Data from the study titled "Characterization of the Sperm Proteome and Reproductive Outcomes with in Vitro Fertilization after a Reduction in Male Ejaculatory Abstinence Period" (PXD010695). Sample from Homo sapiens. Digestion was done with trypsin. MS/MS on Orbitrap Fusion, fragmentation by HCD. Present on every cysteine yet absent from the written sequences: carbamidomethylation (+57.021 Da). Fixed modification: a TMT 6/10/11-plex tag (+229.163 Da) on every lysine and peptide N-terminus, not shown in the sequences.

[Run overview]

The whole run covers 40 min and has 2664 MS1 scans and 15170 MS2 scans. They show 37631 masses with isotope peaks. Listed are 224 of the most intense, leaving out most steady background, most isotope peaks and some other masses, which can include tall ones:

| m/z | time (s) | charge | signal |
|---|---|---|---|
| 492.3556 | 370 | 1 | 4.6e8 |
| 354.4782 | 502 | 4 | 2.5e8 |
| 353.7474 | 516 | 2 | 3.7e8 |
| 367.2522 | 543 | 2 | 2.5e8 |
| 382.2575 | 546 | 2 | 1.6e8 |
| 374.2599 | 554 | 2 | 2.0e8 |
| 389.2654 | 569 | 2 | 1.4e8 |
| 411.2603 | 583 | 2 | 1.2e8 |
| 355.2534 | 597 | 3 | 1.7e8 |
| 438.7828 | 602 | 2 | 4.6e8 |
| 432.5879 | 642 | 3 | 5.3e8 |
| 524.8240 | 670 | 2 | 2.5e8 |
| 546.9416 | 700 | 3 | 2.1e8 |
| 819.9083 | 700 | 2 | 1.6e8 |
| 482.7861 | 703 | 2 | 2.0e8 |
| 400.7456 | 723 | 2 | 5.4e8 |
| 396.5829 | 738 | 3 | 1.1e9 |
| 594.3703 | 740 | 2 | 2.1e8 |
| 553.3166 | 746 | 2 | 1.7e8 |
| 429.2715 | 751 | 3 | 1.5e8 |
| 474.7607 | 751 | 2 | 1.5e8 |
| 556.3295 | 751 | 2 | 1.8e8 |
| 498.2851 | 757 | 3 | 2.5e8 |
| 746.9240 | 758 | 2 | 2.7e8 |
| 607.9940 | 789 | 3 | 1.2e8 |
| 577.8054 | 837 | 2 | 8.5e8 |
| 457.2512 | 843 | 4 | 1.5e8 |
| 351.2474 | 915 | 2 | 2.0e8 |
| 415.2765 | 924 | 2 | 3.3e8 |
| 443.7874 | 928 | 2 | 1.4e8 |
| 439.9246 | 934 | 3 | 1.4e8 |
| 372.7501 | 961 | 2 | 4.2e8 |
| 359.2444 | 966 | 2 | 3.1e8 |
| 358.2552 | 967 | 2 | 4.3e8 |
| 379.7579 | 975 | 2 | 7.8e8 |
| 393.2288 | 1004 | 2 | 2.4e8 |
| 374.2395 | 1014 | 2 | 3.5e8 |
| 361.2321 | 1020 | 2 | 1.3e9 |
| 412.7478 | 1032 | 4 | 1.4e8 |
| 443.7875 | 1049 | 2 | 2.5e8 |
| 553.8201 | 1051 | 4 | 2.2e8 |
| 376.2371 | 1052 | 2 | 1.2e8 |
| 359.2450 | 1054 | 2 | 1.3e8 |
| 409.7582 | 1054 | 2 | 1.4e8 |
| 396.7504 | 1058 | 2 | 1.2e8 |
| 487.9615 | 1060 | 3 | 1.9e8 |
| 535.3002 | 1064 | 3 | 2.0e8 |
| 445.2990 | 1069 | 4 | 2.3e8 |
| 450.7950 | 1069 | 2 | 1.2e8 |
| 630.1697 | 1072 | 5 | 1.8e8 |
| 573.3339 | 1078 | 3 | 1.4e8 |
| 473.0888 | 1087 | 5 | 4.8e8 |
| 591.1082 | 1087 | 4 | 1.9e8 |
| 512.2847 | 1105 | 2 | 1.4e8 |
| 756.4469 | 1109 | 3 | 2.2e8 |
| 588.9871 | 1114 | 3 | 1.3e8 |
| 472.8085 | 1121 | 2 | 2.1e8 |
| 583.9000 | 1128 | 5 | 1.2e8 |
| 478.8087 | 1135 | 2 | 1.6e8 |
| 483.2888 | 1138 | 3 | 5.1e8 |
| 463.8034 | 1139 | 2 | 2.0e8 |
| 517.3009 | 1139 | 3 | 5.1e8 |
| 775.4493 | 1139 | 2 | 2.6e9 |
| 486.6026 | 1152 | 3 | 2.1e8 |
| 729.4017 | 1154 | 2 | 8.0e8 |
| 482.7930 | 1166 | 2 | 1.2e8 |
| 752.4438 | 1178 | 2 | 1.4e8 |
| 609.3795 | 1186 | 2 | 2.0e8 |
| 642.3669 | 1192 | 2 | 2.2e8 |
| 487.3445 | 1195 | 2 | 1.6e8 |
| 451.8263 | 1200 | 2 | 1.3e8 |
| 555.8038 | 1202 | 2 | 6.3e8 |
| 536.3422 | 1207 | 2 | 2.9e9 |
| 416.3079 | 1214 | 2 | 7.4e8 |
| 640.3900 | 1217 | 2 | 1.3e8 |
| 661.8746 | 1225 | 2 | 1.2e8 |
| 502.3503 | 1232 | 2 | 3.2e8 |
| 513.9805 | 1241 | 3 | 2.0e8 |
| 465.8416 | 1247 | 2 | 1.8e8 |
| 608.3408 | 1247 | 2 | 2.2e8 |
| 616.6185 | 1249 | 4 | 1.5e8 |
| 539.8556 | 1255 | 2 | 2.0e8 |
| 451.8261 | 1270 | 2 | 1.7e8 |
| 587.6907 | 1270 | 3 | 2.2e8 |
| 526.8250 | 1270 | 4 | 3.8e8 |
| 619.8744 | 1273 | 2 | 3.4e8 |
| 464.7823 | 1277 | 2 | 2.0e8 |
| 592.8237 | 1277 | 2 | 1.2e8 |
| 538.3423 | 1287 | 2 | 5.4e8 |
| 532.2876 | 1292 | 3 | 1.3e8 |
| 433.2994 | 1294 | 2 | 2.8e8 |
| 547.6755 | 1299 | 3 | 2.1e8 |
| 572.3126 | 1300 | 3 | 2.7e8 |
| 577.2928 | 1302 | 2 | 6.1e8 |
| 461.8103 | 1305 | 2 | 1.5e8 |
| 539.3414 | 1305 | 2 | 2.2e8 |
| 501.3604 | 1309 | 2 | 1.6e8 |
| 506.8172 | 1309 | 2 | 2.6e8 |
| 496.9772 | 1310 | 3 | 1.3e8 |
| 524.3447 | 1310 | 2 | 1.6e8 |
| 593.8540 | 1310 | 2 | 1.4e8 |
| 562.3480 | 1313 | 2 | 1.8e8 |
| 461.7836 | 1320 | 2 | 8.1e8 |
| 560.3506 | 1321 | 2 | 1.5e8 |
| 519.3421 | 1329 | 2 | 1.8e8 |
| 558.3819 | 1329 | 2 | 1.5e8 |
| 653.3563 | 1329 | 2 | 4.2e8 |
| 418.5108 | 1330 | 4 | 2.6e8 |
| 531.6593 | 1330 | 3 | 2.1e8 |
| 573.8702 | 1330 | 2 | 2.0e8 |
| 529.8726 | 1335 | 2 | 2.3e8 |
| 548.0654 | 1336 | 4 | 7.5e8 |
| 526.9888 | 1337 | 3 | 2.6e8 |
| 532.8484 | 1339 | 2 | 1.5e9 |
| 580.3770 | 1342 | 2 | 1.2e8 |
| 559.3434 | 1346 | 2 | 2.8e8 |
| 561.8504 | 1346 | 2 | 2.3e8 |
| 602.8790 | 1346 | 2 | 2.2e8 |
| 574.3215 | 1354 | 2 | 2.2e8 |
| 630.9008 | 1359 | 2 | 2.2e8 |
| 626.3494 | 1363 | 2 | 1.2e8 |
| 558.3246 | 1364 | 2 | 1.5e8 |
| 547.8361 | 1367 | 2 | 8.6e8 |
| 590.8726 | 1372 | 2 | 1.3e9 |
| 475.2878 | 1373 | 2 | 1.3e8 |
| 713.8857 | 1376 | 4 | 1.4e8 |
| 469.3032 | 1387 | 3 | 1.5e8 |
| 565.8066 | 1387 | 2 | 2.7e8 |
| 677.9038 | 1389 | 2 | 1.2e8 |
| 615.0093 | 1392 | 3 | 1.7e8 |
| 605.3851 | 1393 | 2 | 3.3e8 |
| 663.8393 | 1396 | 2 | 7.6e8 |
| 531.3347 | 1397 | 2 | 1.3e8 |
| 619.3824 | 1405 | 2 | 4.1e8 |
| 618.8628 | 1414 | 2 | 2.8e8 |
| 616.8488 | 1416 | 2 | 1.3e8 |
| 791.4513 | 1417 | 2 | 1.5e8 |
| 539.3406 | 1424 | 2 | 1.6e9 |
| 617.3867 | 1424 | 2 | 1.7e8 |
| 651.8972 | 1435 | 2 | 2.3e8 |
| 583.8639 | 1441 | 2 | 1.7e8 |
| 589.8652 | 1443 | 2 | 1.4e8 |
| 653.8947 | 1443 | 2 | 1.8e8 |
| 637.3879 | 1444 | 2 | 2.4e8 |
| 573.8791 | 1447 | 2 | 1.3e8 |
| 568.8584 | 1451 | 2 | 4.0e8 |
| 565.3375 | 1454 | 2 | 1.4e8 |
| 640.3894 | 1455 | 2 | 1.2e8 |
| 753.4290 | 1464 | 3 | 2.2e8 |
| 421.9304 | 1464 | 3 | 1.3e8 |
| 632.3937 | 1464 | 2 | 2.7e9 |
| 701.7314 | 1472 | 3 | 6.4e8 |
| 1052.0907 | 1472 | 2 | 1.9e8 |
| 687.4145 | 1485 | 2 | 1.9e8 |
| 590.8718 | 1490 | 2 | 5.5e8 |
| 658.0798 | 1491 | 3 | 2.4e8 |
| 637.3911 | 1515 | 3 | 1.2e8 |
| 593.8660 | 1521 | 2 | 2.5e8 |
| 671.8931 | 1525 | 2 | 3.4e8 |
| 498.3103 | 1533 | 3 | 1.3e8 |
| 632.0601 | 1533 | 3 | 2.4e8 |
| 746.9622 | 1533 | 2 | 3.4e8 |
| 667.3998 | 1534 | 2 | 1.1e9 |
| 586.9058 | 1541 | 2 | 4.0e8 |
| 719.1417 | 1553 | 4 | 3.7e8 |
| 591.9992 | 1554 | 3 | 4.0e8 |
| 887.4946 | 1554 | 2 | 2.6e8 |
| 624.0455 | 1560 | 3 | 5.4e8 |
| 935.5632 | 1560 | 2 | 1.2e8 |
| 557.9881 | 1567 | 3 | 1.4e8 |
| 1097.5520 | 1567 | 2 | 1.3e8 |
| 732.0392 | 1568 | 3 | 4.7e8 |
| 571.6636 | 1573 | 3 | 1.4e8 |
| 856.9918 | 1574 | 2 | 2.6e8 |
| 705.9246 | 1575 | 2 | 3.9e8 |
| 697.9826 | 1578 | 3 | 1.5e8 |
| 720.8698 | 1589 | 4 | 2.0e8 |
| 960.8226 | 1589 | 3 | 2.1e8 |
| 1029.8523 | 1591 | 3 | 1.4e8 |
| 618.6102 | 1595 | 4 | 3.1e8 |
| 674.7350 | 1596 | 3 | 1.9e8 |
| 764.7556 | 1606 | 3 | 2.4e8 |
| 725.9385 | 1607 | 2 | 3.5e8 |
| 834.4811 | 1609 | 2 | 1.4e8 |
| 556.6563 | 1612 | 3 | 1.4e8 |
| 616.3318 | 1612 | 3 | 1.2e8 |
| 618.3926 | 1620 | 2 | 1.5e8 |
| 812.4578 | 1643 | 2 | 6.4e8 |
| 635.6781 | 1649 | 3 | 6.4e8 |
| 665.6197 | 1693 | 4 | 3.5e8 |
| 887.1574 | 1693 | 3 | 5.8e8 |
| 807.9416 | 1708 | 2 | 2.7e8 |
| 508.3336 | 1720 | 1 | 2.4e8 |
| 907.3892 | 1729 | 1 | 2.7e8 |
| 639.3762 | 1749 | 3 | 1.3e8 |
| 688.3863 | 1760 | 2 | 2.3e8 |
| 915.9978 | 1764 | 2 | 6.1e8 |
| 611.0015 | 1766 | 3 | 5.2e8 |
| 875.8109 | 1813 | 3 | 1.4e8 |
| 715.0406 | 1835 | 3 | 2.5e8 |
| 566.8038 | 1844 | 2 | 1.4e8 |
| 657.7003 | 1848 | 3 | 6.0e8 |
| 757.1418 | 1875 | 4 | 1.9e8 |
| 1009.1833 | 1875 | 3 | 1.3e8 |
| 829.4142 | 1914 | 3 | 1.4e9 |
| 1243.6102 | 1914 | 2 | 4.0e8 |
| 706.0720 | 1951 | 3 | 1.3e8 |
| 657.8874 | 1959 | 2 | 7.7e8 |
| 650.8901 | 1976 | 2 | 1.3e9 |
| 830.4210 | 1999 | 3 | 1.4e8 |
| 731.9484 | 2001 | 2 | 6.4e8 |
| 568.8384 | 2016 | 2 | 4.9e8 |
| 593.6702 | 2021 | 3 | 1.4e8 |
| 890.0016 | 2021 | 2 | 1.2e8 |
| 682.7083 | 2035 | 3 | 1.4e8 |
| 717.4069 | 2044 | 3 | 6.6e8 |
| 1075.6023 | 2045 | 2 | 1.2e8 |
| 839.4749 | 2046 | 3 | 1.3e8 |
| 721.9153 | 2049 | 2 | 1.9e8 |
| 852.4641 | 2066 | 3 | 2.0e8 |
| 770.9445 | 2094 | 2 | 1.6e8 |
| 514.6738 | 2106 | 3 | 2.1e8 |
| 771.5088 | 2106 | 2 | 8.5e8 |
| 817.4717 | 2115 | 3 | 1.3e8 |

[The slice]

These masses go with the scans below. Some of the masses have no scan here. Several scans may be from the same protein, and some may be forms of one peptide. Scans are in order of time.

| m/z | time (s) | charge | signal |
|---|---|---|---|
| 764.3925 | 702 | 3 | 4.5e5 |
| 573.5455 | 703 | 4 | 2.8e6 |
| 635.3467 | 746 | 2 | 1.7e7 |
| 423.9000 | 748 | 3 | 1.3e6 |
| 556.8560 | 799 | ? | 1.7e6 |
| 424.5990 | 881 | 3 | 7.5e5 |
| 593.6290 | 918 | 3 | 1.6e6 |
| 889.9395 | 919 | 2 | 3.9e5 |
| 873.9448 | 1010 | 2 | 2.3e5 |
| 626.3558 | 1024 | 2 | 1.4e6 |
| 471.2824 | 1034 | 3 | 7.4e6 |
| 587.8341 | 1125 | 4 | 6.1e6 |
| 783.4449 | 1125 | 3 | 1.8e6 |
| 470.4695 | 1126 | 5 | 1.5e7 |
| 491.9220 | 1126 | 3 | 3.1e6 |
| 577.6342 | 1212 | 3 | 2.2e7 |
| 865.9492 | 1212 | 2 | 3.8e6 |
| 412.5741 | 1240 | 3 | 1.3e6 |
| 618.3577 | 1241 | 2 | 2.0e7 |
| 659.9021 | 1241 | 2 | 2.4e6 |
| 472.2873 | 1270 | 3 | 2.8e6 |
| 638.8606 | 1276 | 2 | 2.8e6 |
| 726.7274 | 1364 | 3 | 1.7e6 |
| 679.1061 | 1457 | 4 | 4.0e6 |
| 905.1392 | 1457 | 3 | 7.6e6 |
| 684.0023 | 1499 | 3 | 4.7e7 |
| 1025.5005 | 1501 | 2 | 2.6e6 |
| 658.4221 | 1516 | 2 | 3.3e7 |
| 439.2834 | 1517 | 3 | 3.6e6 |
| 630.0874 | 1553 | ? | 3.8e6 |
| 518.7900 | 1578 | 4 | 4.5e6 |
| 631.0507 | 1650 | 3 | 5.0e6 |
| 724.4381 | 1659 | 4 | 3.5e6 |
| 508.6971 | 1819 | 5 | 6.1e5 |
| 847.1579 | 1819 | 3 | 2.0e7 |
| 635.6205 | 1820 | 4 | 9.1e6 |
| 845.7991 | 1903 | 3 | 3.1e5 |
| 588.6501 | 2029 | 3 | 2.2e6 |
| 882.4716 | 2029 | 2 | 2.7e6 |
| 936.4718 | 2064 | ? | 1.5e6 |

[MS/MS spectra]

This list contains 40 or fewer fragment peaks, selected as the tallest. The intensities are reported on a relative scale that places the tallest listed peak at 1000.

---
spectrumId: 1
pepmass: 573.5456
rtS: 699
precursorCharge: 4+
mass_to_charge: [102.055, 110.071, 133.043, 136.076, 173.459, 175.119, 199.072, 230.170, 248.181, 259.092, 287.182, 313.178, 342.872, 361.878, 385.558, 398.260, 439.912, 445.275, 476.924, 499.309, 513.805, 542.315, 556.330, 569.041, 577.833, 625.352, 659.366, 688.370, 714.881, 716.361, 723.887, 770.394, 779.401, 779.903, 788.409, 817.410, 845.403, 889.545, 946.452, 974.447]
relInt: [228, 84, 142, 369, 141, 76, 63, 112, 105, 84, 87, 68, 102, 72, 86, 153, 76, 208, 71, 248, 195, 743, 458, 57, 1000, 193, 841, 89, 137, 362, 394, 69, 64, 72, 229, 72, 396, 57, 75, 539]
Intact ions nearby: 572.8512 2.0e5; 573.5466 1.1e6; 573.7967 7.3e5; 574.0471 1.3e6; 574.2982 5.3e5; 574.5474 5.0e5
Ion assignments:
175.119  y1 +R
889.545  y6
445.275  y6++
513.805  y7++ +H
342.872  y7+++
542.315  y8++ +G
361.878  y8+++
577.833  y9++ +A
385.558  y9+++
659.366  y10++ +Y
439.912  y10+++
723.887  y11++ +E
788.409  y12++ +E
398.260  b2 +PA
499.309  b3 +T
556.330  b4 +G
716.361  b5 +C
845.403  b6 +E
974.447  b7 +E
714.881  y11-H2O++
779.401  y12-H2O++
779.903  y12-NH3++
688.370  a5
817.410  a6
946.452  a7
569.041  precursor-H2O++++
259.092  int(EE)
102.055  immonium E
110.071  immonium H
133.043  immonium C(cam)
136.076  immonium Y
230.170  cleaved tag
Candidate: PATGCEEYAGHGQATKR (99%)

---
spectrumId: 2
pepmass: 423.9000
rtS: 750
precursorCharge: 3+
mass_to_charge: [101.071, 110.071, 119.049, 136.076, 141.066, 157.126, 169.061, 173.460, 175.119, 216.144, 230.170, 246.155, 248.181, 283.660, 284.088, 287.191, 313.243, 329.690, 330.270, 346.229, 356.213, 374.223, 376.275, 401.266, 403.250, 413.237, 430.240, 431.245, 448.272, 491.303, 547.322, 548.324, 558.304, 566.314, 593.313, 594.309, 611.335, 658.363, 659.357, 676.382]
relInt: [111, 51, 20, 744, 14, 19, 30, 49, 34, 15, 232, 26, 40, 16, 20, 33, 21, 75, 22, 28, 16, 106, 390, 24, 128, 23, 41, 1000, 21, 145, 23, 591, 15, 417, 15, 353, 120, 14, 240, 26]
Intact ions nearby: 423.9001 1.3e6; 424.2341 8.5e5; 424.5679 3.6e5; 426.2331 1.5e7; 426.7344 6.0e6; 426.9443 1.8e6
Ion assignments:
376.275  y1 +K
491.303  y2 +D
246.155  y2++
548.324  y3 +G
676.382  y4 +Q
287.191  b1 +G
374.223  b2 +S
431.245  b3 +G
594.309  b4 +Y
659.357  y4-NH3
329.690  y4-H2O++
356.213  b2-H2O
413.237  b3-H2O
346.229  a2
403.250  a3
566.314  a4
101.071  immonium Q
136.076  immonium Y
230.170  cleaved tag
Candidate: GSGYQGDK (99%)

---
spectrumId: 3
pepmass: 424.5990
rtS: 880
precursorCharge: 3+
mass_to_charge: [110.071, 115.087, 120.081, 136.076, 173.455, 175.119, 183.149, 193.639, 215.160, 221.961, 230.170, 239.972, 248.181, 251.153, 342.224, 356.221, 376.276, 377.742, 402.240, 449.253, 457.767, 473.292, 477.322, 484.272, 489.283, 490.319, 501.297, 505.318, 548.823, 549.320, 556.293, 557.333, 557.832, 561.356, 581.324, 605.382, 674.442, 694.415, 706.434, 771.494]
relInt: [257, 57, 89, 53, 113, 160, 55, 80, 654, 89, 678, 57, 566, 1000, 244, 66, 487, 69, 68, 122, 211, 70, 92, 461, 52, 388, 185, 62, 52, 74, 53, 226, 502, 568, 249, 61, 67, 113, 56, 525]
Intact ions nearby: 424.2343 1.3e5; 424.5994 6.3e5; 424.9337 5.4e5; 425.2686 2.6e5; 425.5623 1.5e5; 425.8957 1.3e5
Ion assignments:
376.276  y1 +K
490.319  y2 +N
561.356  y3 +A
674.442  y4 +L
771.494  y5 +P
193.639  b1++ +R
501.297  b2 +D
251.153  b2++
356.221  b4++ +PL
473.292  y2-NH3
484.272  b2-NH3
581.324  b3-NH3
694.415  b4-NH3
230.170  cleaved tag
Candidate: RDPLANK (99%)

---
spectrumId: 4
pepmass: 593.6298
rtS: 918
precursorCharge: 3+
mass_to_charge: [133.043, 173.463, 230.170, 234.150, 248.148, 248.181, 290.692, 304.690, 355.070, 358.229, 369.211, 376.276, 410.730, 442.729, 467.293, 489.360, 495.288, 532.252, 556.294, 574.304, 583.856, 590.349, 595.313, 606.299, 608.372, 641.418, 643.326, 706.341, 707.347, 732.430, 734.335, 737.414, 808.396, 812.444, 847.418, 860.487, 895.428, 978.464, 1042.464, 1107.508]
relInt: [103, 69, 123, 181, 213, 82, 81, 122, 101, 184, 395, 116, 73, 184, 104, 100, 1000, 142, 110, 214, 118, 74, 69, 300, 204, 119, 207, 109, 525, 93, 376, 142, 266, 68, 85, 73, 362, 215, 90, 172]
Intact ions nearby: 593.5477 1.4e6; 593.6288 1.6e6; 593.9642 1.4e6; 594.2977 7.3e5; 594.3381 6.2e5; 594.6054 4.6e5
Ion assignments:
606.299  y5
707.347  y6 +T
808.396  y7 +T
895.428  y8 +S
1042.464  y9 +M[Oxidation]
358.229  b1 +Q
495.288  b2 +H
248.148  b2++
608.372  b3 +I
304.690  b3++
737.414  b4 +E
369.211  b4++
442.729  b5++ +M[Oxidation]
532.252  y4-NH3
978.464  y9-CH4SO
1107.508  y10-CH4SO
467.293  a2
230.170  cleaved tag
Candidate: QHIEM[Oxidation]STTGW[Dioxidation]VGR (85%)

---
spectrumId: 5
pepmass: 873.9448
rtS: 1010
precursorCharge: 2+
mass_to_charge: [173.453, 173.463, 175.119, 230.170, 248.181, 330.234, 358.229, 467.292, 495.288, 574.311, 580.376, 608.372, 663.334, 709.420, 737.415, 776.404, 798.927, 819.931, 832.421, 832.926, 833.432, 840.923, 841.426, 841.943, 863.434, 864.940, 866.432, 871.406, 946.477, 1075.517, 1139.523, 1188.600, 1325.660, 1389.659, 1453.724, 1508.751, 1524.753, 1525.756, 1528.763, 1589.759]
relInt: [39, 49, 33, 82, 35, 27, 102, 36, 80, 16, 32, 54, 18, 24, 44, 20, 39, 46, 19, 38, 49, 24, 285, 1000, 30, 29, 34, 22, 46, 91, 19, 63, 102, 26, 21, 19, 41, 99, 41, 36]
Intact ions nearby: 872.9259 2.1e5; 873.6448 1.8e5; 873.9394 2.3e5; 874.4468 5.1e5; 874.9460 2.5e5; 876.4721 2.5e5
Against scan 4, the neutral mass is about 31.99 Da lighter. Recurring here: that scan's b1, b2, b3 and b4. Shifted by that mass: that scan's y5 to 574.311, y7 to 776.404, y8 to 863.434.
Ion assignments:
175.119  y1 +R
574.311  y5
776.404  y7 +TT
863.434  y8 +S
1139.523  y10 +EM[Oxidation]
1389.659  y12 +HI
358.229  b1 +Q
495.288  b2 +H
608.372  b3 +I
737.415  b4 +E
946.477  y9-CH4SO
1075.517  y10-CH4SO
1188.600  y11-CH4SO
1325.660  y12-CH4SO
866.432  b5-H2O
330.234  a1
467.292  a2
580.376  a3
709.420  a4
841.943  precursor-CH4SO++
864.940  precursor-H2O++
230.170  cleaved tag
Candidate: QHIEM[Oxidation]STTGWVGR (99%)

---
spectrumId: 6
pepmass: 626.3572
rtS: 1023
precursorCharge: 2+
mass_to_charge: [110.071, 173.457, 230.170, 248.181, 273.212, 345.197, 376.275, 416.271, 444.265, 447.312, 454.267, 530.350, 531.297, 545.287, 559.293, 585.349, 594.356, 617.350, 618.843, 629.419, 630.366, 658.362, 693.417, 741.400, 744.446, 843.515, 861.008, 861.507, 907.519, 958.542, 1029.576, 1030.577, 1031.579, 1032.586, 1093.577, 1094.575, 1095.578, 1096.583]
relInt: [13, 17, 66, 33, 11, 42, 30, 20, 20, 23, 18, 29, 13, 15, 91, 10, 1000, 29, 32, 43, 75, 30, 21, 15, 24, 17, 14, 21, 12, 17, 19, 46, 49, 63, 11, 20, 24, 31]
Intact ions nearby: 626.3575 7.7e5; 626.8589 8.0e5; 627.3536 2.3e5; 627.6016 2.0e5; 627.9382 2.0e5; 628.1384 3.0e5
Ion assignments:
376.275  y1 +K
447.312  y2 +A
594.356  y3 +M[Oxidation]
693.417  y4 +V
907.519  y6 +VN[Deamidated]
345.197  b1 +D
444.265  b2 +V
559.293  b3 +N[Deamidated]
658.362  b4 +V
530.350  y3-CH4SO
629.419  y4-CH4SO
744.446  y5-CH4SO
843.515  y6-CH4SO
741.400  b5-CH4SO
416.271  a2
531.297  a3
630.366  a4
617.350  precursor-H2O++
230.170  cleaved tag
Candidate: DVN[Deamidated]VM[Oxidation]AK (99%)

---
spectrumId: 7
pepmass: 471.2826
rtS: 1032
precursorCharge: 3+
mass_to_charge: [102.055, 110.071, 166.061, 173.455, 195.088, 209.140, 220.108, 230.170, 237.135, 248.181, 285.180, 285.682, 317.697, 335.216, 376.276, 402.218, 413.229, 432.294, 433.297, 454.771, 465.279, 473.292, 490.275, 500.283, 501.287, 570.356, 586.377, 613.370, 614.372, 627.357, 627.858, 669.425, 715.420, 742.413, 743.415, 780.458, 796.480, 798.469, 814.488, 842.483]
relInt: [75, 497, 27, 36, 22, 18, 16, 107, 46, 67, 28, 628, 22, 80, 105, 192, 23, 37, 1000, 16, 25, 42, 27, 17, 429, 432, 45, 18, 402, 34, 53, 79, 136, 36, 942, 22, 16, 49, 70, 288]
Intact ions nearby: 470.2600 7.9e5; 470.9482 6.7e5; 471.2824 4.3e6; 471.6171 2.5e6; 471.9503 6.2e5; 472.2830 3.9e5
Ion assignments:
376.276  y1 +K
433.297  y2 +G
570.356  y3 +H
285.682  y3++
669.425  y4 +V
335.216  y4++
798.469  y5 +E
402.218  b2 +GD
501.287  b3 +V
614.372  b4 +I
743.415  b5 +E
842.483  b6 +V
490.275  b7++ +H
780.458  y5-H2O
473.292  a3
586.377  a4
715.420  a5
814.488  a6
465.279  precursor-H2O+++
195.088  int(HG)
209.140  int(VH-CO)
237.135  int(VH)
102.055  immonium E
110.071  immonium H
230.170  cleaved tag
Candidate: GDVIEVHGK (99%)

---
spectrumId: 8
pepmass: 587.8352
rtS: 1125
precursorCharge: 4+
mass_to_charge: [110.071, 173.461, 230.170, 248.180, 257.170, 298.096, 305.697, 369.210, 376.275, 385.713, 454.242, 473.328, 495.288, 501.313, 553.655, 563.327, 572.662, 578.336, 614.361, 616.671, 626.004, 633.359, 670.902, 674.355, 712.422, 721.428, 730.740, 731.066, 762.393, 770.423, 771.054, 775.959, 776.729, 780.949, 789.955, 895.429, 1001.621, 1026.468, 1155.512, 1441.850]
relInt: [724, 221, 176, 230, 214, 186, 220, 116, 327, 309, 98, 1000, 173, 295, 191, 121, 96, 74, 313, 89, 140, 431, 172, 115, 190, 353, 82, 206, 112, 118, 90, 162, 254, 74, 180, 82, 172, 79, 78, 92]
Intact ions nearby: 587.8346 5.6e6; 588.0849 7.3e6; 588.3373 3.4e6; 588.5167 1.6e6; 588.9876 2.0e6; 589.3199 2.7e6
Ion assignments:
376.275  y1 +K
473.328  y2 +P
633.359  y3 +C
770.423  y4 +H
385.713  y4++
454.242  y5++ +H
674.355  y9++
1001.621  b4
501.313  b4++
614.361  b6++ +PE
670.902  b7++ +I
1441.850  b8 +T
721.428  b8++
789.955  b9++ +H
572.662  b10+++ +H
626.004  b11+++ +C
712.422  b8-H2O++
780.949  b9-H2O++
298.096  int(HC)
110.071  immonium H
230.170  cleaved tag
Candidate: EKWVPEITHHCPK (99%)

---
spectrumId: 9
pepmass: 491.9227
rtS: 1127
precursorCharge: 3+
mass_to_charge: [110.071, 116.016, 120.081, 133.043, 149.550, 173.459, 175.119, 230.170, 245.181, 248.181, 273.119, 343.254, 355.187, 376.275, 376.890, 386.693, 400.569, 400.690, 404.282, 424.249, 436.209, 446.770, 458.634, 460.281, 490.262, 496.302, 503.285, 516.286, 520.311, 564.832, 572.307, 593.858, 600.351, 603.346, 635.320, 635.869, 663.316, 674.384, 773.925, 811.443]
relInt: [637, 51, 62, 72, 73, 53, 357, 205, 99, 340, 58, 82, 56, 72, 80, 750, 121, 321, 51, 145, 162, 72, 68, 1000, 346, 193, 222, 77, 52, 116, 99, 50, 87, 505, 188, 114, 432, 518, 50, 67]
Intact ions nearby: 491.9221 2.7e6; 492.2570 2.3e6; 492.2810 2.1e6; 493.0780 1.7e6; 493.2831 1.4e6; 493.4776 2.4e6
Ion assignments:
175.119  y1 +R
490.262  y4 +SLD
603.346  y5 +I
674.384  y6 +A
811.443  y7 +H
343.254  b1 +L
503.285  b2 +C
663.316  b3 +C
400.690  b4++ +H
436.209  b5++ +A
273.119  y2-NH3
635.320  a3
110.071  immonium H
133.043  immonium C(cam)
230.170  cleaved tag
Candidate: LCCHAISLDR (99%)

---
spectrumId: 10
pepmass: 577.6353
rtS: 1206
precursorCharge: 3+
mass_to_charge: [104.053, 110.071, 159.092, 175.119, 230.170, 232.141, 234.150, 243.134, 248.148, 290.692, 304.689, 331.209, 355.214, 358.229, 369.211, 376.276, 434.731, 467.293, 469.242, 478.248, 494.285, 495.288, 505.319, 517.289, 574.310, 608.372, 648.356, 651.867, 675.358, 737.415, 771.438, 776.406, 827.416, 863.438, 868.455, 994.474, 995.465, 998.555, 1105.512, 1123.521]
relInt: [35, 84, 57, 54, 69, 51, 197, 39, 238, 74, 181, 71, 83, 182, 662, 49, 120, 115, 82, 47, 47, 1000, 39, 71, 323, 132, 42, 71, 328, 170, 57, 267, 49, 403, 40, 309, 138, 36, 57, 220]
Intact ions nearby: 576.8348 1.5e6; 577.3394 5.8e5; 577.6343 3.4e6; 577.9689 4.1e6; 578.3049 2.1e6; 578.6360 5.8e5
Relative to scan 5, the neutral mass is about 15.99 Da lighter. The peaks in common include that scan's b1, b2, b3, b4, y1, y5, y7 and y8. Moved by the same mass: that scan's y10 to 1123.521.
Ion assignments:
175.119  y1 +R
232.141  y2 +G
331.209  y3 +V
517.289  y4 +W
574.310  y5 +G
675.358  y6 +T
776.406  y7 +T
863.438  y8 +S
994.474  y9 +M
1123.521  y10 +E
358.229  b1 +Q
495.288  b2 +H
248.148  b2++
608.372  b3 +I
304.689  b3++
737.415  b4 +E
369.211  b4++
868.455  b5 +M
434.731  b5++
478.248  b6++ +S
1105.512  y10-H2O
469.242  b6-H2O++
467.293  a2
243.134  int(IE)
104.053  immonium M
110.071  immonium H
159.092  immonium W
230.170  cleaved tag
Candidate: QHIEMSTTGWVGR (99%)

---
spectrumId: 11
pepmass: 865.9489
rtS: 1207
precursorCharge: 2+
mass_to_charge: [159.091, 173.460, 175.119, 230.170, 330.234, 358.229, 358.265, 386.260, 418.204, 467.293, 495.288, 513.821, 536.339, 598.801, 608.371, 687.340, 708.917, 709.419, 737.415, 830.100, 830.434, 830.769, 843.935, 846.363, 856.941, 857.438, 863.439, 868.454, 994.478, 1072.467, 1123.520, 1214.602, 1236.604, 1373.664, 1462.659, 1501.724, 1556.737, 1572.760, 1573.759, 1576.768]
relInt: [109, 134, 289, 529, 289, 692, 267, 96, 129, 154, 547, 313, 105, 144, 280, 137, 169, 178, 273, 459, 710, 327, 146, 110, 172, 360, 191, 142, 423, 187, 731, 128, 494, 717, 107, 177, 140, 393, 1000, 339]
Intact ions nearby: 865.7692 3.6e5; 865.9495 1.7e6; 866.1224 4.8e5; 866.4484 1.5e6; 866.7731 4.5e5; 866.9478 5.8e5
The same neutral mass as scan 10, at another charge and at about the same time. Shared peaks include scan 10's b2, b3, b4, b5, y1, y8, y9 and y10.
Ion assignments:
175.119  y1 +R
863.439  y8
994.478  y9 +M
1123.520  y10 +E
1236.604  y11 +I
1373.664  y12 +H
687.340  y12++
358.229  b1 +Q
495.288  b2 +H
608.371  b3 +I
737.415  b4 +E
868.454  b5 +M
1214.602  b9
598.801  b9-H2O++
330.234  a1
467.293  a2
709.419  a4
856.941  precursor-H2O++
857.438  precursor-NH3++
159.091  immonium W
230.170  cleaved tag
Candidate: QHIEMSTTGWVGR (99%)

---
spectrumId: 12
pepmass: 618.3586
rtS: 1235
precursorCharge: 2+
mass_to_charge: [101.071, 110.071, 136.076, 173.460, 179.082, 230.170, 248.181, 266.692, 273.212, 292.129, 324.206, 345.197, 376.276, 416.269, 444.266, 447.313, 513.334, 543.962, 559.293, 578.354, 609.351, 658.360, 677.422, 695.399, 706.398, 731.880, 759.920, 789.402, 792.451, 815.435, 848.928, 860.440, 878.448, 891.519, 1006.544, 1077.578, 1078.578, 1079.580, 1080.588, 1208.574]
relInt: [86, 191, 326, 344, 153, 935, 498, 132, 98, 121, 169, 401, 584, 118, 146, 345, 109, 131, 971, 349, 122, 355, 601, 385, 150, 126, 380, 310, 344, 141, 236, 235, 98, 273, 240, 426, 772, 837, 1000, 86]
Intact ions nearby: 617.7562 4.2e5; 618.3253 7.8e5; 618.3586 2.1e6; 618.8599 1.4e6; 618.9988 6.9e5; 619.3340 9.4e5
Against scan 6, this peptide measures about 16.00 Da lighter. Recurring here: scan 6's b1, b2, b3, b4, y1 and y2. Shifted by that mass: that scan's y3 to 578.354, y4 to 677.422, y6 to 891.519.
Ion assignments:
376.276  y1 +K
447.313  y2 +A
578.354  y3 +M
677.422  y4 +V
792.451  y5 +N[Deamidated]
891.519  y6 +V
345.197  b1 +D
444.266  b2 +V
559.293  b3 +N[Deamidated]
658.360  b4 +V
789.402  b5 +M
860.440  b6 +A
416.269  a2
609.351  precursor-H2O++
230.170  cleaved tag
Candidate: DVN[Deamidated]VMAK (99%)

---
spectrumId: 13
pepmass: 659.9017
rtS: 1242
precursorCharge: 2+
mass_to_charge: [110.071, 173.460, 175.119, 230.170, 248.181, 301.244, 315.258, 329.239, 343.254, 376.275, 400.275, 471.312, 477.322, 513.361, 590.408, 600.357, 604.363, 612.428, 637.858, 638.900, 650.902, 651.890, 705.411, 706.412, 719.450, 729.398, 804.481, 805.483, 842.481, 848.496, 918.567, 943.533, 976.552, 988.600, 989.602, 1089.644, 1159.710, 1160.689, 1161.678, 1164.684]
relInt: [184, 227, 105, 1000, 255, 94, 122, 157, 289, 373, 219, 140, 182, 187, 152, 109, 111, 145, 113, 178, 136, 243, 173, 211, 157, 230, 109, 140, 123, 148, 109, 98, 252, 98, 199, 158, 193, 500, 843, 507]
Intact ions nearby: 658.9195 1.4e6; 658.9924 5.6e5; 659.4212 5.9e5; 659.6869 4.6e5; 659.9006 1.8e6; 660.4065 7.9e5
Ion assignments:
376.275  y1 +K
477.322  y2 +T
590.408  y3 +I
719.450  y4 +E
848.496  y5 +E
976.552  y6 +Q
343.254  b1 +L
471.312  b2 +Q
600.357  b3 +E
729.398  b4 +E
842.481  b5 +I
943.533  b6 +T
315.258  a1
650.902  precursor-H2O++
230.170  cleaved tag
Candidate: LQEEITK (95%)

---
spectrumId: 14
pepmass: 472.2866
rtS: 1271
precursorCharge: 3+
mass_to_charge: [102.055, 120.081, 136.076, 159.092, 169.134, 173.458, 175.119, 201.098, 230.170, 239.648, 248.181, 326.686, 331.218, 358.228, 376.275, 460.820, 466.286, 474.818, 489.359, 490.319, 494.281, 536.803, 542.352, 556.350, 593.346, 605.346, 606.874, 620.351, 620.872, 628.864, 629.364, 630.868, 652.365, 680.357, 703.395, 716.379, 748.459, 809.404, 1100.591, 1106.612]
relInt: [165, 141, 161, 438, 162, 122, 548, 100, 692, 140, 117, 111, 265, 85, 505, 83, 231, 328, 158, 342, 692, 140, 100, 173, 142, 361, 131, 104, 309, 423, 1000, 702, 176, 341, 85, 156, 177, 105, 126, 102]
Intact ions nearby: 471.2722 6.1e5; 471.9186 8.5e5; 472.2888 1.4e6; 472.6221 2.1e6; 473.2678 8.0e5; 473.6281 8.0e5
Ion assignments:
175.119  y1 +R
536.803  y6++
474.818  b4++
556.350  b5++ +Y
620.872  b6++ +E
466.286  precursor-H2O+++
102.055  immonium E
120.081  immonium F
136.076  immonium Y
230.170  cleaved tag
Candidate: LTFKYER (95%)

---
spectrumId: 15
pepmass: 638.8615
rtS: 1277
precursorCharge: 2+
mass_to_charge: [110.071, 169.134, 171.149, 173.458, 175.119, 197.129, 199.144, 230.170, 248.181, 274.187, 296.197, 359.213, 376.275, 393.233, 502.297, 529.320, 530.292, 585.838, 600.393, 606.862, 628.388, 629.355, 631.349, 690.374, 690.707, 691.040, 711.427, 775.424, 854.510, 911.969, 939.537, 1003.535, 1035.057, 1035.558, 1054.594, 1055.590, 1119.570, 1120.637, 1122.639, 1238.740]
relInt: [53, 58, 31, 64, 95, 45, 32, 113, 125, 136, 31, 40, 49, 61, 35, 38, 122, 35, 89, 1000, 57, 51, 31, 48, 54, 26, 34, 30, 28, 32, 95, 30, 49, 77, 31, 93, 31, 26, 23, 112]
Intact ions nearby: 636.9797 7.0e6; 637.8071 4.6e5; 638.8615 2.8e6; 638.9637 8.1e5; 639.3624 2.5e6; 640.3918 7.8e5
Ion assignments:
175.119  y1 +R
274.187  y2 +V
502.297  y4 +VE
359.213  b1 +E
529.320  b3 +GL
628.388  b4 +V
775.424  b5 +M[Oxidation]
1003.535  b7 +VE
854.510  y8-CH4SO
711.427  b5-CH4SO
939.537  b7-CH4SO
600.393  a4
606.862  precursor-CH4SO++
230.170  cleaved tag
Candidate: EGLVM[Oxidation]VEVR (90%)

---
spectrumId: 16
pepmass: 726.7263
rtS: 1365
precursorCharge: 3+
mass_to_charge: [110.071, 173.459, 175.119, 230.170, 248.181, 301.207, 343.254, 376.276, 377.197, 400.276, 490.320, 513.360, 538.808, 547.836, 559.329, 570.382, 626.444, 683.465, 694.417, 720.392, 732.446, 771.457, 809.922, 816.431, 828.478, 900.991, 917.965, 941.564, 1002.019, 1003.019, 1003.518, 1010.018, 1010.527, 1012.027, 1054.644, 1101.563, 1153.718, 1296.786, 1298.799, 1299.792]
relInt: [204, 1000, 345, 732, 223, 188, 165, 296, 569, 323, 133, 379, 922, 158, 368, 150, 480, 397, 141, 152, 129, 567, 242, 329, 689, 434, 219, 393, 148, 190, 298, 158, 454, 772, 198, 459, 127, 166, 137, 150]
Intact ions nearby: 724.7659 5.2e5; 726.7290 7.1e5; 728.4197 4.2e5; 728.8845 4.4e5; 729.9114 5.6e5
Ion assignments:
175.119  y1 +R
377.197  y3 +MA
538.808  y8++
809.922  y13++
917.965  y15++ +TD
343.254  b1 +L
559.329  b3 +TD
816.431  b5 +QE
1101.563  b8 +IGD
900.991  b13++
720.392  precursor-H2O+++
230.170  cleaved tag
Candidate: LTDQEIGDGKGLDMAR picked at isotope +1 (75%)

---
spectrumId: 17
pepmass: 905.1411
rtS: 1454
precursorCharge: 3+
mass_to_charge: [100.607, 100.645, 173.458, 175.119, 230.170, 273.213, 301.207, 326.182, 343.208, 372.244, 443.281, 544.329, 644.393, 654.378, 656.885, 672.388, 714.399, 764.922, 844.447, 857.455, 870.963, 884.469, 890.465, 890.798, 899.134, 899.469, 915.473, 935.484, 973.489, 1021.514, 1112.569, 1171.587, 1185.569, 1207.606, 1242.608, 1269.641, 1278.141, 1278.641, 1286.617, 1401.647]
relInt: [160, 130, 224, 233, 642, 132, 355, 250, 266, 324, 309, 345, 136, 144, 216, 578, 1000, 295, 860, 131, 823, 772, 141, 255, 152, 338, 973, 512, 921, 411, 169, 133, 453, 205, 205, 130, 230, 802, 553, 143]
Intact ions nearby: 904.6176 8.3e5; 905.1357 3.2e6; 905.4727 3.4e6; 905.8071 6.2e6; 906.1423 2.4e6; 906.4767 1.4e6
Ion assignments:
175.119  y1 +R
343.208  y3 +PA
844.447  y7
973.489  y8 +E
1185.569  y10 +PD
1286.617  y11 +T
1401.647  y12 +D
915.473  y14++ +AK
1021.514  y16++ +PD
1171.587  y19++ +ATQ
301.207  b1 +A
372.244  b2 +A
443.281  b3 +A
544.329  b4 +T
672.388  b5 +Q
884.469  b7 +PD
656.885  b9++ +AK
714.399  b10++ +D
764.922  b11++ +T
870.963  b13++ +PD
935.484  b14++ +E
1112.569  b17++ +PWA
326.182  y3-NH3
654.378  b5-H2O
273.213  a1
644.393  a5
899.134  precursor-H2O+++
899.469  precursor-NH3+++
857.455  int(PDAKDT)
230.170  cleaved tag
Candidate: AAATQPDAKDTPDEPWAFPAR (99%)

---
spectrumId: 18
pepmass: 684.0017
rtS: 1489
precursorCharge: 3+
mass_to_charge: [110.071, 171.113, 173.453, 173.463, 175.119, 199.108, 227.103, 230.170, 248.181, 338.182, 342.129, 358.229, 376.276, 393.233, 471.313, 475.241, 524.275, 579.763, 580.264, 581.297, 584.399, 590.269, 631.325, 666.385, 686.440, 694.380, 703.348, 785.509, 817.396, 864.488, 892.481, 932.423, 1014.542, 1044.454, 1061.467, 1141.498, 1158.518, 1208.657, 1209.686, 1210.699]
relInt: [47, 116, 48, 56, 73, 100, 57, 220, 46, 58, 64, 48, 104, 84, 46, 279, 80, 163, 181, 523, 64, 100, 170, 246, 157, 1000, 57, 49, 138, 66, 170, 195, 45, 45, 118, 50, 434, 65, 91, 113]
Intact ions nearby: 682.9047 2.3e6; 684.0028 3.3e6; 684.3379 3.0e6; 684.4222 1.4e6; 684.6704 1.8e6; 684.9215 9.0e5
Ion assignments:
175.119  y1 +R
338.182  y2 +Y
475.241  y3 +H
590.269  y4 +D
703.348  y5 +L
817.396  y6 +N
932.423  y7 +D
1061.467  y8 +E
1158.518  y9 +P
579.763  y9++
393.233  b1 +Y
524.275  b2 +M
581.297  b3 +G
694.380  b4 +L
892.481  b6 +PT
1141.498  y9-NH3
666.385  a4
864.488  a6
171.113  int(GL)
199.108  int(PT)
227.103  int(PE)
342.129  int(PED)
110.071  immonium H
230.170  cleaved tag
580.264  y9++ isotope
Candidate: YMGLPTPEDNLDHYR (99%)

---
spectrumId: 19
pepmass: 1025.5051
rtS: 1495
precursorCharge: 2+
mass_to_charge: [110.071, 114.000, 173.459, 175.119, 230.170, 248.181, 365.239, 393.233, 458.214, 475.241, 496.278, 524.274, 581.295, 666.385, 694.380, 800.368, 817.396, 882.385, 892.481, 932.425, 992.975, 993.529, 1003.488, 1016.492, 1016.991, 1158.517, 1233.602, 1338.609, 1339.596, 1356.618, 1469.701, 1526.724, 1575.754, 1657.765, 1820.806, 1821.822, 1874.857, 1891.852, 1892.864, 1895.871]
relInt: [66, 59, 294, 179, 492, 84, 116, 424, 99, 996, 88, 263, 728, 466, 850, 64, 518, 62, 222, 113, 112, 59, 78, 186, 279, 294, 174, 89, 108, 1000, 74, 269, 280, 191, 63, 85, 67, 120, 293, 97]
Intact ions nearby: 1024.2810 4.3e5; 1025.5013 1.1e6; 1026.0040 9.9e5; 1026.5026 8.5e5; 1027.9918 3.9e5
Same neutral mass as scan 18, in a different charge state and at about the same time. The peaks in common include that scan's b3, b4, b6, y1, y3, y6, y7 and y9.
Ion assignments:
175.119  y1 +R
475.241  y3 +HY
817.396  y6 +NLD
932.425  y7 +D
1158.517  y9 +PE
1356.618  y11 +PT
1469.701  y12 +L
1526.724  y13 +G
1657.765  y14 +M
393.233  b1 +Y
524.274  b2 +M
581.295  b3 +G
694.380  b4 +L
892.481  b6 +PT
1233.602  b9 +PED
1575.754  b12 +NLD
458.214  y3-NH3
800.368  y6-NH3
1338.609  y11-H2O
1339.596  y11-NH3
365.239  a1
496.278  a2
666.385  a4
1016.492  precursor-H2O++
1016.991  precursor-NH3++
110.071  immonium H
230.170  cleaved tag
Candidate: YMGLPTPEDNLDHYR (99%)

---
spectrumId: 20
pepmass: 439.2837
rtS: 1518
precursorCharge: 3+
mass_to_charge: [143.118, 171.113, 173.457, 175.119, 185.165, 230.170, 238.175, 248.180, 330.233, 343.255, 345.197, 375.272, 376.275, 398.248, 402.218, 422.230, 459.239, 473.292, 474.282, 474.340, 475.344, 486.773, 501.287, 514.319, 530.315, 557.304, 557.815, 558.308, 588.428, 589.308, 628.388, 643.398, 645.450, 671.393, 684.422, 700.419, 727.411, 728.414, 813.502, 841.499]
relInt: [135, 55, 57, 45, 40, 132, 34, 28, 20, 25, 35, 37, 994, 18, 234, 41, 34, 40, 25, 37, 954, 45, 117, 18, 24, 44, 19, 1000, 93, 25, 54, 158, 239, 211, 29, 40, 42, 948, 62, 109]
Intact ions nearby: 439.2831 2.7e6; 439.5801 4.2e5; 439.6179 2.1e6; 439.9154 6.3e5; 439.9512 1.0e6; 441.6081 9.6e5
Ion assignments:
376.275  y1 +K
475.344  y2 +V
238.175  y2++
588.428  y3 +L
645.450  y4 +G
402.218  b2 +GD
501.287  b3 +V
558.308  b4 +G
671.393  b5 +L
728.414  b6 +G
841.499  b7 +L
473.292  a3
530.315  a4
643.398  a5
700.419  a6
813.502  a7
143.118  int(GL-CO)
171.113  int(GL)
230.170  cleaved tag
Candidate: GDVGLGLVK (99%)

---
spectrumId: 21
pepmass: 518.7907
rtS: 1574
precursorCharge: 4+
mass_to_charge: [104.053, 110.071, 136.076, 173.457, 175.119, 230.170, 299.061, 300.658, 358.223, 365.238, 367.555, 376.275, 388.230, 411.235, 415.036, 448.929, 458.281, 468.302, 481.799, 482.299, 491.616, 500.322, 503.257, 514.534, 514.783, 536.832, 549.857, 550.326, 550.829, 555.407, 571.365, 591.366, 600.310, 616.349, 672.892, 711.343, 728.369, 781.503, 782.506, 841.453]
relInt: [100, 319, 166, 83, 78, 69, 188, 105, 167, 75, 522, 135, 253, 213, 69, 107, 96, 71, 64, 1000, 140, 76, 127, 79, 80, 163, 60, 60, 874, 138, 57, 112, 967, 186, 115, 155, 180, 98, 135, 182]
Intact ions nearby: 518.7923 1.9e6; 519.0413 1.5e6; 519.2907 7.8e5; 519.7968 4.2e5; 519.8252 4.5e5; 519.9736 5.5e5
Ion assignments: none
Candidate: unknown

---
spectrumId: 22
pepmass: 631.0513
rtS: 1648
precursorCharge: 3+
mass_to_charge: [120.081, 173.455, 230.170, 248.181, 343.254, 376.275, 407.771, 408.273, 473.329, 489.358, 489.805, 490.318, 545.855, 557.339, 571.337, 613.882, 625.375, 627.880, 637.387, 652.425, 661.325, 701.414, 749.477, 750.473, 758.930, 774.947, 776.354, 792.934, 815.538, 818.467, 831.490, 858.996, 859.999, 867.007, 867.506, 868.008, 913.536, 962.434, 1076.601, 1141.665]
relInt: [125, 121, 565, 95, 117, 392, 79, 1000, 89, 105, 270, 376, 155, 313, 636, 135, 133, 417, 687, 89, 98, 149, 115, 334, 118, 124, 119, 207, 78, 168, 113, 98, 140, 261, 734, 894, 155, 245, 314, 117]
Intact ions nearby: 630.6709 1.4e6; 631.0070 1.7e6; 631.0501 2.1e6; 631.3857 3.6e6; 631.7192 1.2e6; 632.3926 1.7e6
Ion assignments:
376.275  y1 +K
490.318  y2 +N
637.387  y3 +F
750.473  y4 +I
913.536  y5 +Y
1076.601  y6 +Y
774.947  y8++ +KD
343.254  b1 +L
815.538  b3 +KD
408.273  b3++
489.805  b4++ +Y
1141.665  b5 +Y
571.337  b5++
627.880  b6++ +I
701.414  b7++ +F
625.375  precursor-NH3+++
120.081  immonium F
230.170  cleaved tag
Candidate: LKDYYIFNK (99%)

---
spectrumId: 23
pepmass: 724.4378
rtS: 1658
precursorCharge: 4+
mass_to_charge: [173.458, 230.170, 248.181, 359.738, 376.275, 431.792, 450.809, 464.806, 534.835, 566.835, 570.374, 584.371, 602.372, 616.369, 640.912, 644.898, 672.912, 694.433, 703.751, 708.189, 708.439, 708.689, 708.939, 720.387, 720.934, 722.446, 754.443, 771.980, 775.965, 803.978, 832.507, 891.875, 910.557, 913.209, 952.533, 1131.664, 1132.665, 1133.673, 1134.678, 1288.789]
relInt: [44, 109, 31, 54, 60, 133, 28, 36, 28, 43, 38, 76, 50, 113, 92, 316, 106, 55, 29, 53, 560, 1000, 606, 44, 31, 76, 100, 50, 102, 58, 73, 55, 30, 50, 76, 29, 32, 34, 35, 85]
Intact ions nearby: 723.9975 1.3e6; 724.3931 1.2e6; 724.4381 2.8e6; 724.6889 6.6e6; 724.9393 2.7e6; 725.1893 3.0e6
Ion assignments:
376.275  y1 +K
431.792  y3++ +KE
1288.789  y7
644.898  y7++
694.433  y8++ +V
775.965  y9++ +Y
832.507  y10++ +I
910.557  y12++ +GV
359.738  b2++ +MK
464.806  b4++ +PL
1132.665  b6 +M[Oxidation]G
566.835  b6++
616.369  b7++ +V
672.912  b8++ +I
754.443  b9++ +Y
803.978  b10++ +V
708.439  precursor-CH4SO++++
230.170  cleaved tag
708.689  precursor-CH4SO++++ isotope
708.939  precursor-CH4SO++++ 2nd isotope
1133.673  b6 isotope
1134.678  b6 2nd isotope
Candidate: MKPLM[Oxidation]GVIYVPLTDKEK (95%)

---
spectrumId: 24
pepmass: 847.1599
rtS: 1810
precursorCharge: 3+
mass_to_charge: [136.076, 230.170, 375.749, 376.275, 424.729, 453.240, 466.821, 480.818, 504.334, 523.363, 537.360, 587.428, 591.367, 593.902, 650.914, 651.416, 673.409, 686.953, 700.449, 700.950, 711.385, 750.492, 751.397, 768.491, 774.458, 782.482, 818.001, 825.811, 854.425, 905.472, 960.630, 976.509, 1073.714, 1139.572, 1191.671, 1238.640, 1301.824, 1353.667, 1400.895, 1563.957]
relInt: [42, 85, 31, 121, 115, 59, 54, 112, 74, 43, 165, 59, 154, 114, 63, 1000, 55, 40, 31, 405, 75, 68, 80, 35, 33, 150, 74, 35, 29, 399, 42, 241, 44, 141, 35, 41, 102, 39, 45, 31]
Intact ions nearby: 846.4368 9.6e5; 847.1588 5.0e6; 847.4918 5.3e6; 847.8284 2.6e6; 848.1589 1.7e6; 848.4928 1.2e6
Ion assignments:
376.275  y1 +K
504.334  y2 +Q
591.367  y3 +S
751.397  y4 +C
424.729  y5++ +P
905.472  y6 +G
453.240  y6++
976.509  y7 +A
1139.572  y8 +Y
1238.640  y9 +V
1353.667  y10 +D
587.428  b1 +K
750.492  b2 +Y
375.749  b2++
960.630  b4 +PL
480.818  b4++
1073.714  b5 +L
537.360  b5++
593.902  b6++ +L
1301.824  b7 +D
651.416  b7++
1400.895  b8 +V
700.950  b8++
1563.957  b9 +Y
782.482  b9++
818.001  b10++ +A
136.076  immonium Y
230.170  cleaved tag
Candidate: KYPLLLDVYAGPCSQK (99%)

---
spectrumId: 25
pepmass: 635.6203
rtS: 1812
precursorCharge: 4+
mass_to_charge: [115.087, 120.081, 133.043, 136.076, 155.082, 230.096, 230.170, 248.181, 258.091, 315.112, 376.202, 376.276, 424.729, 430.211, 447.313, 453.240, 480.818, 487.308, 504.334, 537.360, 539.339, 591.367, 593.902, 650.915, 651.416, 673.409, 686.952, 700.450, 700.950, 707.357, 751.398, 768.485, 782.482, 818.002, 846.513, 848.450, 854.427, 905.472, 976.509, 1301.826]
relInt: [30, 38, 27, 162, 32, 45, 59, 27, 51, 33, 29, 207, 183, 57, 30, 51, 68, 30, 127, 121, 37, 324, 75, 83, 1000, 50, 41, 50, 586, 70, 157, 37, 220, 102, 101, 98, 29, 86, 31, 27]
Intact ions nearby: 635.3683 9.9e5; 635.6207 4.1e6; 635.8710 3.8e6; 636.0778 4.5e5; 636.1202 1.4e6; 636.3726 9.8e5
The same neutral mass as scan 24, at another charge and at about the same time. Recurring here: that scan's y1, y2, y3, y4, y5++, y6, y6++ and y7.
Ion assignments:
376.276  y1 +K
504.334  y2 +Q
591.367  y3 +S
751.398  y4 +C
376.202  y4++
848.450  y5 +P
424.729  y5++
905.472  y6 +G
453.240  y6++
976.509  y7 +A
480.818  b4++
537.360  b5++ +L
593.902  b6++ +L
1301.826  b7 +D
651.416  b7++
700.950  b8++ +V
782.482  b9++ +Y
818.002  b10++ +A
846.513  b11++ +G
487.308  y2-NH3
155.082  int(GP)
230.096  int(PC-CO)
258.091  int(PC)
315.112  int(GPC)
133.043  immonium C(cam)
136.076  immonium Y
230.170  cleaved tag
Candidate: KYPLLLDVYAGPCSQK (99%)

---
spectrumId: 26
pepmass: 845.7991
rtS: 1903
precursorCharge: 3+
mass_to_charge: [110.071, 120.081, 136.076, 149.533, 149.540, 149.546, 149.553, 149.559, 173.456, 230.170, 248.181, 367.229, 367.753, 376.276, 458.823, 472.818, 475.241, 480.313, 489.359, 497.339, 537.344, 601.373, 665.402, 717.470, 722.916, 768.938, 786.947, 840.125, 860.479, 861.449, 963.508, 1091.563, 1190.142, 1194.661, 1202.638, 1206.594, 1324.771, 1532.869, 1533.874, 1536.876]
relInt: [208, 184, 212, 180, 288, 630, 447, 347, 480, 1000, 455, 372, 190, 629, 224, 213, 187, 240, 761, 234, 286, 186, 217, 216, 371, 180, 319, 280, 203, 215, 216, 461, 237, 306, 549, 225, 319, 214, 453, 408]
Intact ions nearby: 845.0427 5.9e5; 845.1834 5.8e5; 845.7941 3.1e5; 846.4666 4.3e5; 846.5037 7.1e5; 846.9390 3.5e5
Ion assignments:
475.241  y4
963.508  y8
1091.563  y10 +GA
1206.594  y11 +D
367.753  b2++ +KF
472.818  b4++ +PI
537.344  b5++ +E
601.373  b6++ +Q
665.402  b7++ +Q
722.916  b8++ +D
786.947  b10++ +GA
860.479  b11++ +F
717.470  b2-NH3
840.125  precursor-NH3+++
120.081  immonium F
230.170  cleaved tag
Candidate: KFPIEQQDGAFVLEGWGR (99%)

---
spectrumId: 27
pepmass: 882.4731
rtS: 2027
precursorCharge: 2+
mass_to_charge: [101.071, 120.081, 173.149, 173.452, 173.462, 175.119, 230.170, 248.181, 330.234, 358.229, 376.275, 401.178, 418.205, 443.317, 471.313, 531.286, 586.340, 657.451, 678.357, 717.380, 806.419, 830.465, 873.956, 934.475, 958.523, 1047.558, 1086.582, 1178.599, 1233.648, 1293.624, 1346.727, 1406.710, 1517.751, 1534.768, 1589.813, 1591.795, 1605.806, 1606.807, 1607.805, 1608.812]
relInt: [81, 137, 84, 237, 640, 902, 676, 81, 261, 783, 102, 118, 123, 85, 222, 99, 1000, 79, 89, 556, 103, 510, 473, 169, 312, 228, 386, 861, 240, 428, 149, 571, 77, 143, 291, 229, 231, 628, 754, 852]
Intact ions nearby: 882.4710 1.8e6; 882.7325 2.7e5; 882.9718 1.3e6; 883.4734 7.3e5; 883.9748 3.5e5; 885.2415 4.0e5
Ion assignments:
175.119  y1 +R
418.205  y3 +QD
531.286  y4 +I
678.357  y5 +F
806.419  y6 +Q
934.475  y7 +Q
1047.558  y8 +I
1178.599  y9 +M
1293.624  y10 +D
1406.710  y11 +L
358.229  b1 +Q
471.313  b2 +L
586.340  b3 +D
717.380  b4 +M
830.465  b5 +I
958.523  b6 +Q
1086.582  b7 +Q
1233.648  b8 +F
1346.727  b9 +I
1589.813  b11 +QD
401.178  y3-NH3
330.234  a1
443.317  a2
873.956  precursor-NH3++
101.071  immonium Q
120.081  immonium F
230.170  cleaved tag
Candidate: QLDMIQQFIQDR (99%)

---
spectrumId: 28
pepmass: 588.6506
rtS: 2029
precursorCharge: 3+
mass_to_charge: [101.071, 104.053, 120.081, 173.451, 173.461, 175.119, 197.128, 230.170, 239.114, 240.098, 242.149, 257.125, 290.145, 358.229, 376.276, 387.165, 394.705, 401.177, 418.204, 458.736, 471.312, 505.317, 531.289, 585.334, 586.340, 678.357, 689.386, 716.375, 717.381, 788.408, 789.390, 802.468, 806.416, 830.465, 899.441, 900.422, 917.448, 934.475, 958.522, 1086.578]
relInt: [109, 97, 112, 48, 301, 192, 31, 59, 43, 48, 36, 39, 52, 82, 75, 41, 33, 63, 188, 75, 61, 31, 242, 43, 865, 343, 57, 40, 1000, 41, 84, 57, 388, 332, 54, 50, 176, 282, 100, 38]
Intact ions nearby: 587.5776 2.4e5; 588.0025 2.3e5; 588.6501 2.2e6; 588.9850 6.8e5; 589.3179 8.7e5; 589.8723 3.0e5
The same neutral mass as scan 27, at another charge and at about the same time. Recurring here: scan 27's b6, b7, y1, y3, y4, y5, y6 and y7.
Ion assignments:
175.119  y1 +R
290.145  y2 +D
418.204  y3 +Q
531.289  y4 +I
678.357  y5 +F
806.416  y6 +Q
934.475  y7 +Q
358.229  b1 +Q
471.312  b2 +L
586.340  b3 +D
717.381  b4 +M
830.465  b5 +I
958.522  b6 +Q
1086.578  b7 +Q
401.177  y3-NH3
788.408  y6-H2O
789.390  y6-NH3
394.705  y6-H2O++
917.448  y7-NH3
458.736  y7-H2O++
689.386  a4
802.468  a5
242.149  int(IQ)
257.125  int(QQ)
101.071  immonium Q
104.053  immonium M
120.081  immonium F
230.170  cleaved tag
Candidate: QLDMIQQFIQDR (99%)

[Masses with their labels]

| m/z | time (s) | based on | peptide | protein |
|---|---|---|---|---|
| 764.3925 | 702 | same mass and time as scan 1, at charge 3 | PATGCEEYAGHGQATKR | GARIN4 |
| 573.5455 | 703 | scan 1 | PATGCEEYAGHGQATKR | GARIN4 |
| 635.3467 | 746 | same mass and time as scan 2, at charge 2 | GSGYQGDK | DPP4 |
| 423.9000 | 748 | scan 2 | GSGYQGDK | DPP4 |
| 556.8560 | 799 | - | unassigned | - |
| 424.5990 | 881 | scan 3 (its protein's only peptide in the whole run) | RDPLANK | DHRS4 (rests on one peptide) |
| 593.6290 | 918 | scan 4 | QHIEM[Oxidation]STTGW[Dioxidation]VGR | DPP4 |
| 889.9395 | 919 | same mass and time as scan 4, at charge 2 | QHIEM[Oxidation]STTGW[Dioxidation]VGR | DPP4 |
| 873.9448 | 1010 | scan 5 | QHIEM[Oxidation]STTGWVGR | DPP4 |
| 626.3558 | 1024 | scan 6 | DVN[Deamidated]VM[Oxidation]AK | GARIN4 |
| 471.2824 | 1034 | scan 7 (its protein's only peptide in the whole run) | GDVIEVHGK | CRYAB (rests on one peptide) |
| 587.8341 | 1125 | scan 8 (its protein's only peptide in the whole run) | EKWVPEITHHCPK | CDC42 (rests on one peptide) |
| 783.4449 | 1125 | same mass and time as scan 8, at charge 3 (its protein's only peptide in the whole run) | EKWVPEITHHCPK | CDC42 (rests on one peptide) |
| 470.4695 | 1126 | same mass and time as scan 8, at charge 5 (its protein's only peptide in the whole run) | EKWVPEITHHCPK | CDC42 (rests on one peptide) |
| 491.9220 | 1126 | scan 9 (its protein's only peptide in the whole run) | LCCHAISLDR | DNAH2 (rests on one peptide) |
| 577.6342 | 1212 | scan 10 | QHIEMSTTGWVGR | DPP4 |
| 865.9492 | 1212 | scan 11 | QHIEMSTTGWVGR | DPP4 |
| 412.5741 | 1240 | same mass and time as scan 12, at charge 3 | DVN[Deamidated]VMAK | GARIN4 |
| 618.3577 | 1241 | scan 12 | DVN[Deamidated]VMAK | GARIN4 |
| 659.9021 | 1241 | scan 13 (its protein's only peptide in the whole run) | LQEEITK | USP14 (or a close relative) (rests on one peptide) |
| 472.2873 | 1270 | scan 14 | LTFKYER | GLUD1 (or a close relative) |
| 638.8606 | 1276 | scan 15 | EGLVM[Oxidation]VEVR | SND1 |
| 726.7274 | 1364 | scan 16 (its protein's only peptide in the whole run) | LTDQEIGDGKGLDMAR picked at isotope +1 (uncertain) | ARFGEF2, if the peptide is right (rests on one peptide) |
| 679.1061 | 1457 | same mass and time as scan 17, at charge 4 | AAATQPDAKDTPDEPWAFPAR | SND1 |
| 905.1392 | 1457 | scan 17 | AAATQPDAKDTPDEPWAFPAR | SND1 |
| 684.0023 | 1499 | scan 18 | YMGLPTPEDNLDHYR | DPP4 |
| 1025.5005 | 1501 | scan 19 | YMGLPTPEDNLDHYR | DPP4 |
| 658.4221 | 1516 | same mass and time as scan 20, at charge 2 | GDVGLGLVK | SND1 |
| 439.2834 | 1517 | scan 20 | GDVGLGLVK | SND1 |
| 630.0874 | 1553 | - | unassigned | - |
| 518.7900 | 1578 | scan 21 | unassigned | - |
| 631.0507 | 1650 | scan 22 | LKDYYIFNK | CCDC42 |
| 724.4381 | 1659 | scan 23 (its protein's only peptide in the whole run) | MKPLM[Oxidation]GVIYVPLTDKEK | PCMT1 (rests on one peptide) |
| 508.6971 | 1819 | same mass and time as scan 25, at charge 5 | KYPLLLDVYAGPCSQK | DPP4 |
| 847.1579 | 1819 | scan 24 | KYPLLLDVYAGPCSQK | DPP4 |
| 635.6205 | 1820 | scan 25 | KYPLLLDVYAGPCSQK | DPP4 |
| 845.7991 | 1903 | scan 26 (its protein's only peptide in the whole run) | KFPIEQQDGAFVLEGWGR | TYK2 (rests on one peptide) |
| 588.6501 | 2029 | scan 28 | QLDMIQQFIQDR | CCDC42 |
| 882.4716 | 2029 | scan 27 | QLDMIQQFIQDR | CCDC42 |
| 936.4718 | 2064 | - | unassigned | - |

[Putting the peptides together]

- Scans 1, 6 and 12: 2 peptides of Golgi-associated RAB2 interactor protein 4 (GARIN4, Q8IYT1). These scans cover residues 91-107 and 549-555 of its 594 residues.
- Scans 2, 4, 5, 10, 11, 18, 19, 24 and 25: 4 peptides of Dipeptidyl peptidase 4 (DPP4, P27487). These scans cover residues 344-356, 539-554, 582-589 and 670-684 of its 766 residues.
- Scans 15, 17 and 20: 3 peptides of Staphylococcal nuclease domain-containing protein 1 (SND1, Q7KZF4). These scans cover residues 63-83 and 849-866 of its 910 residues.
- Scans 22, 27 and 28: 2 peptides of Coiled-coil domain-containing protein 42 (CCDC42, Q96M95). These scans cover residues 146-154 and 288-299 of its 316 residues.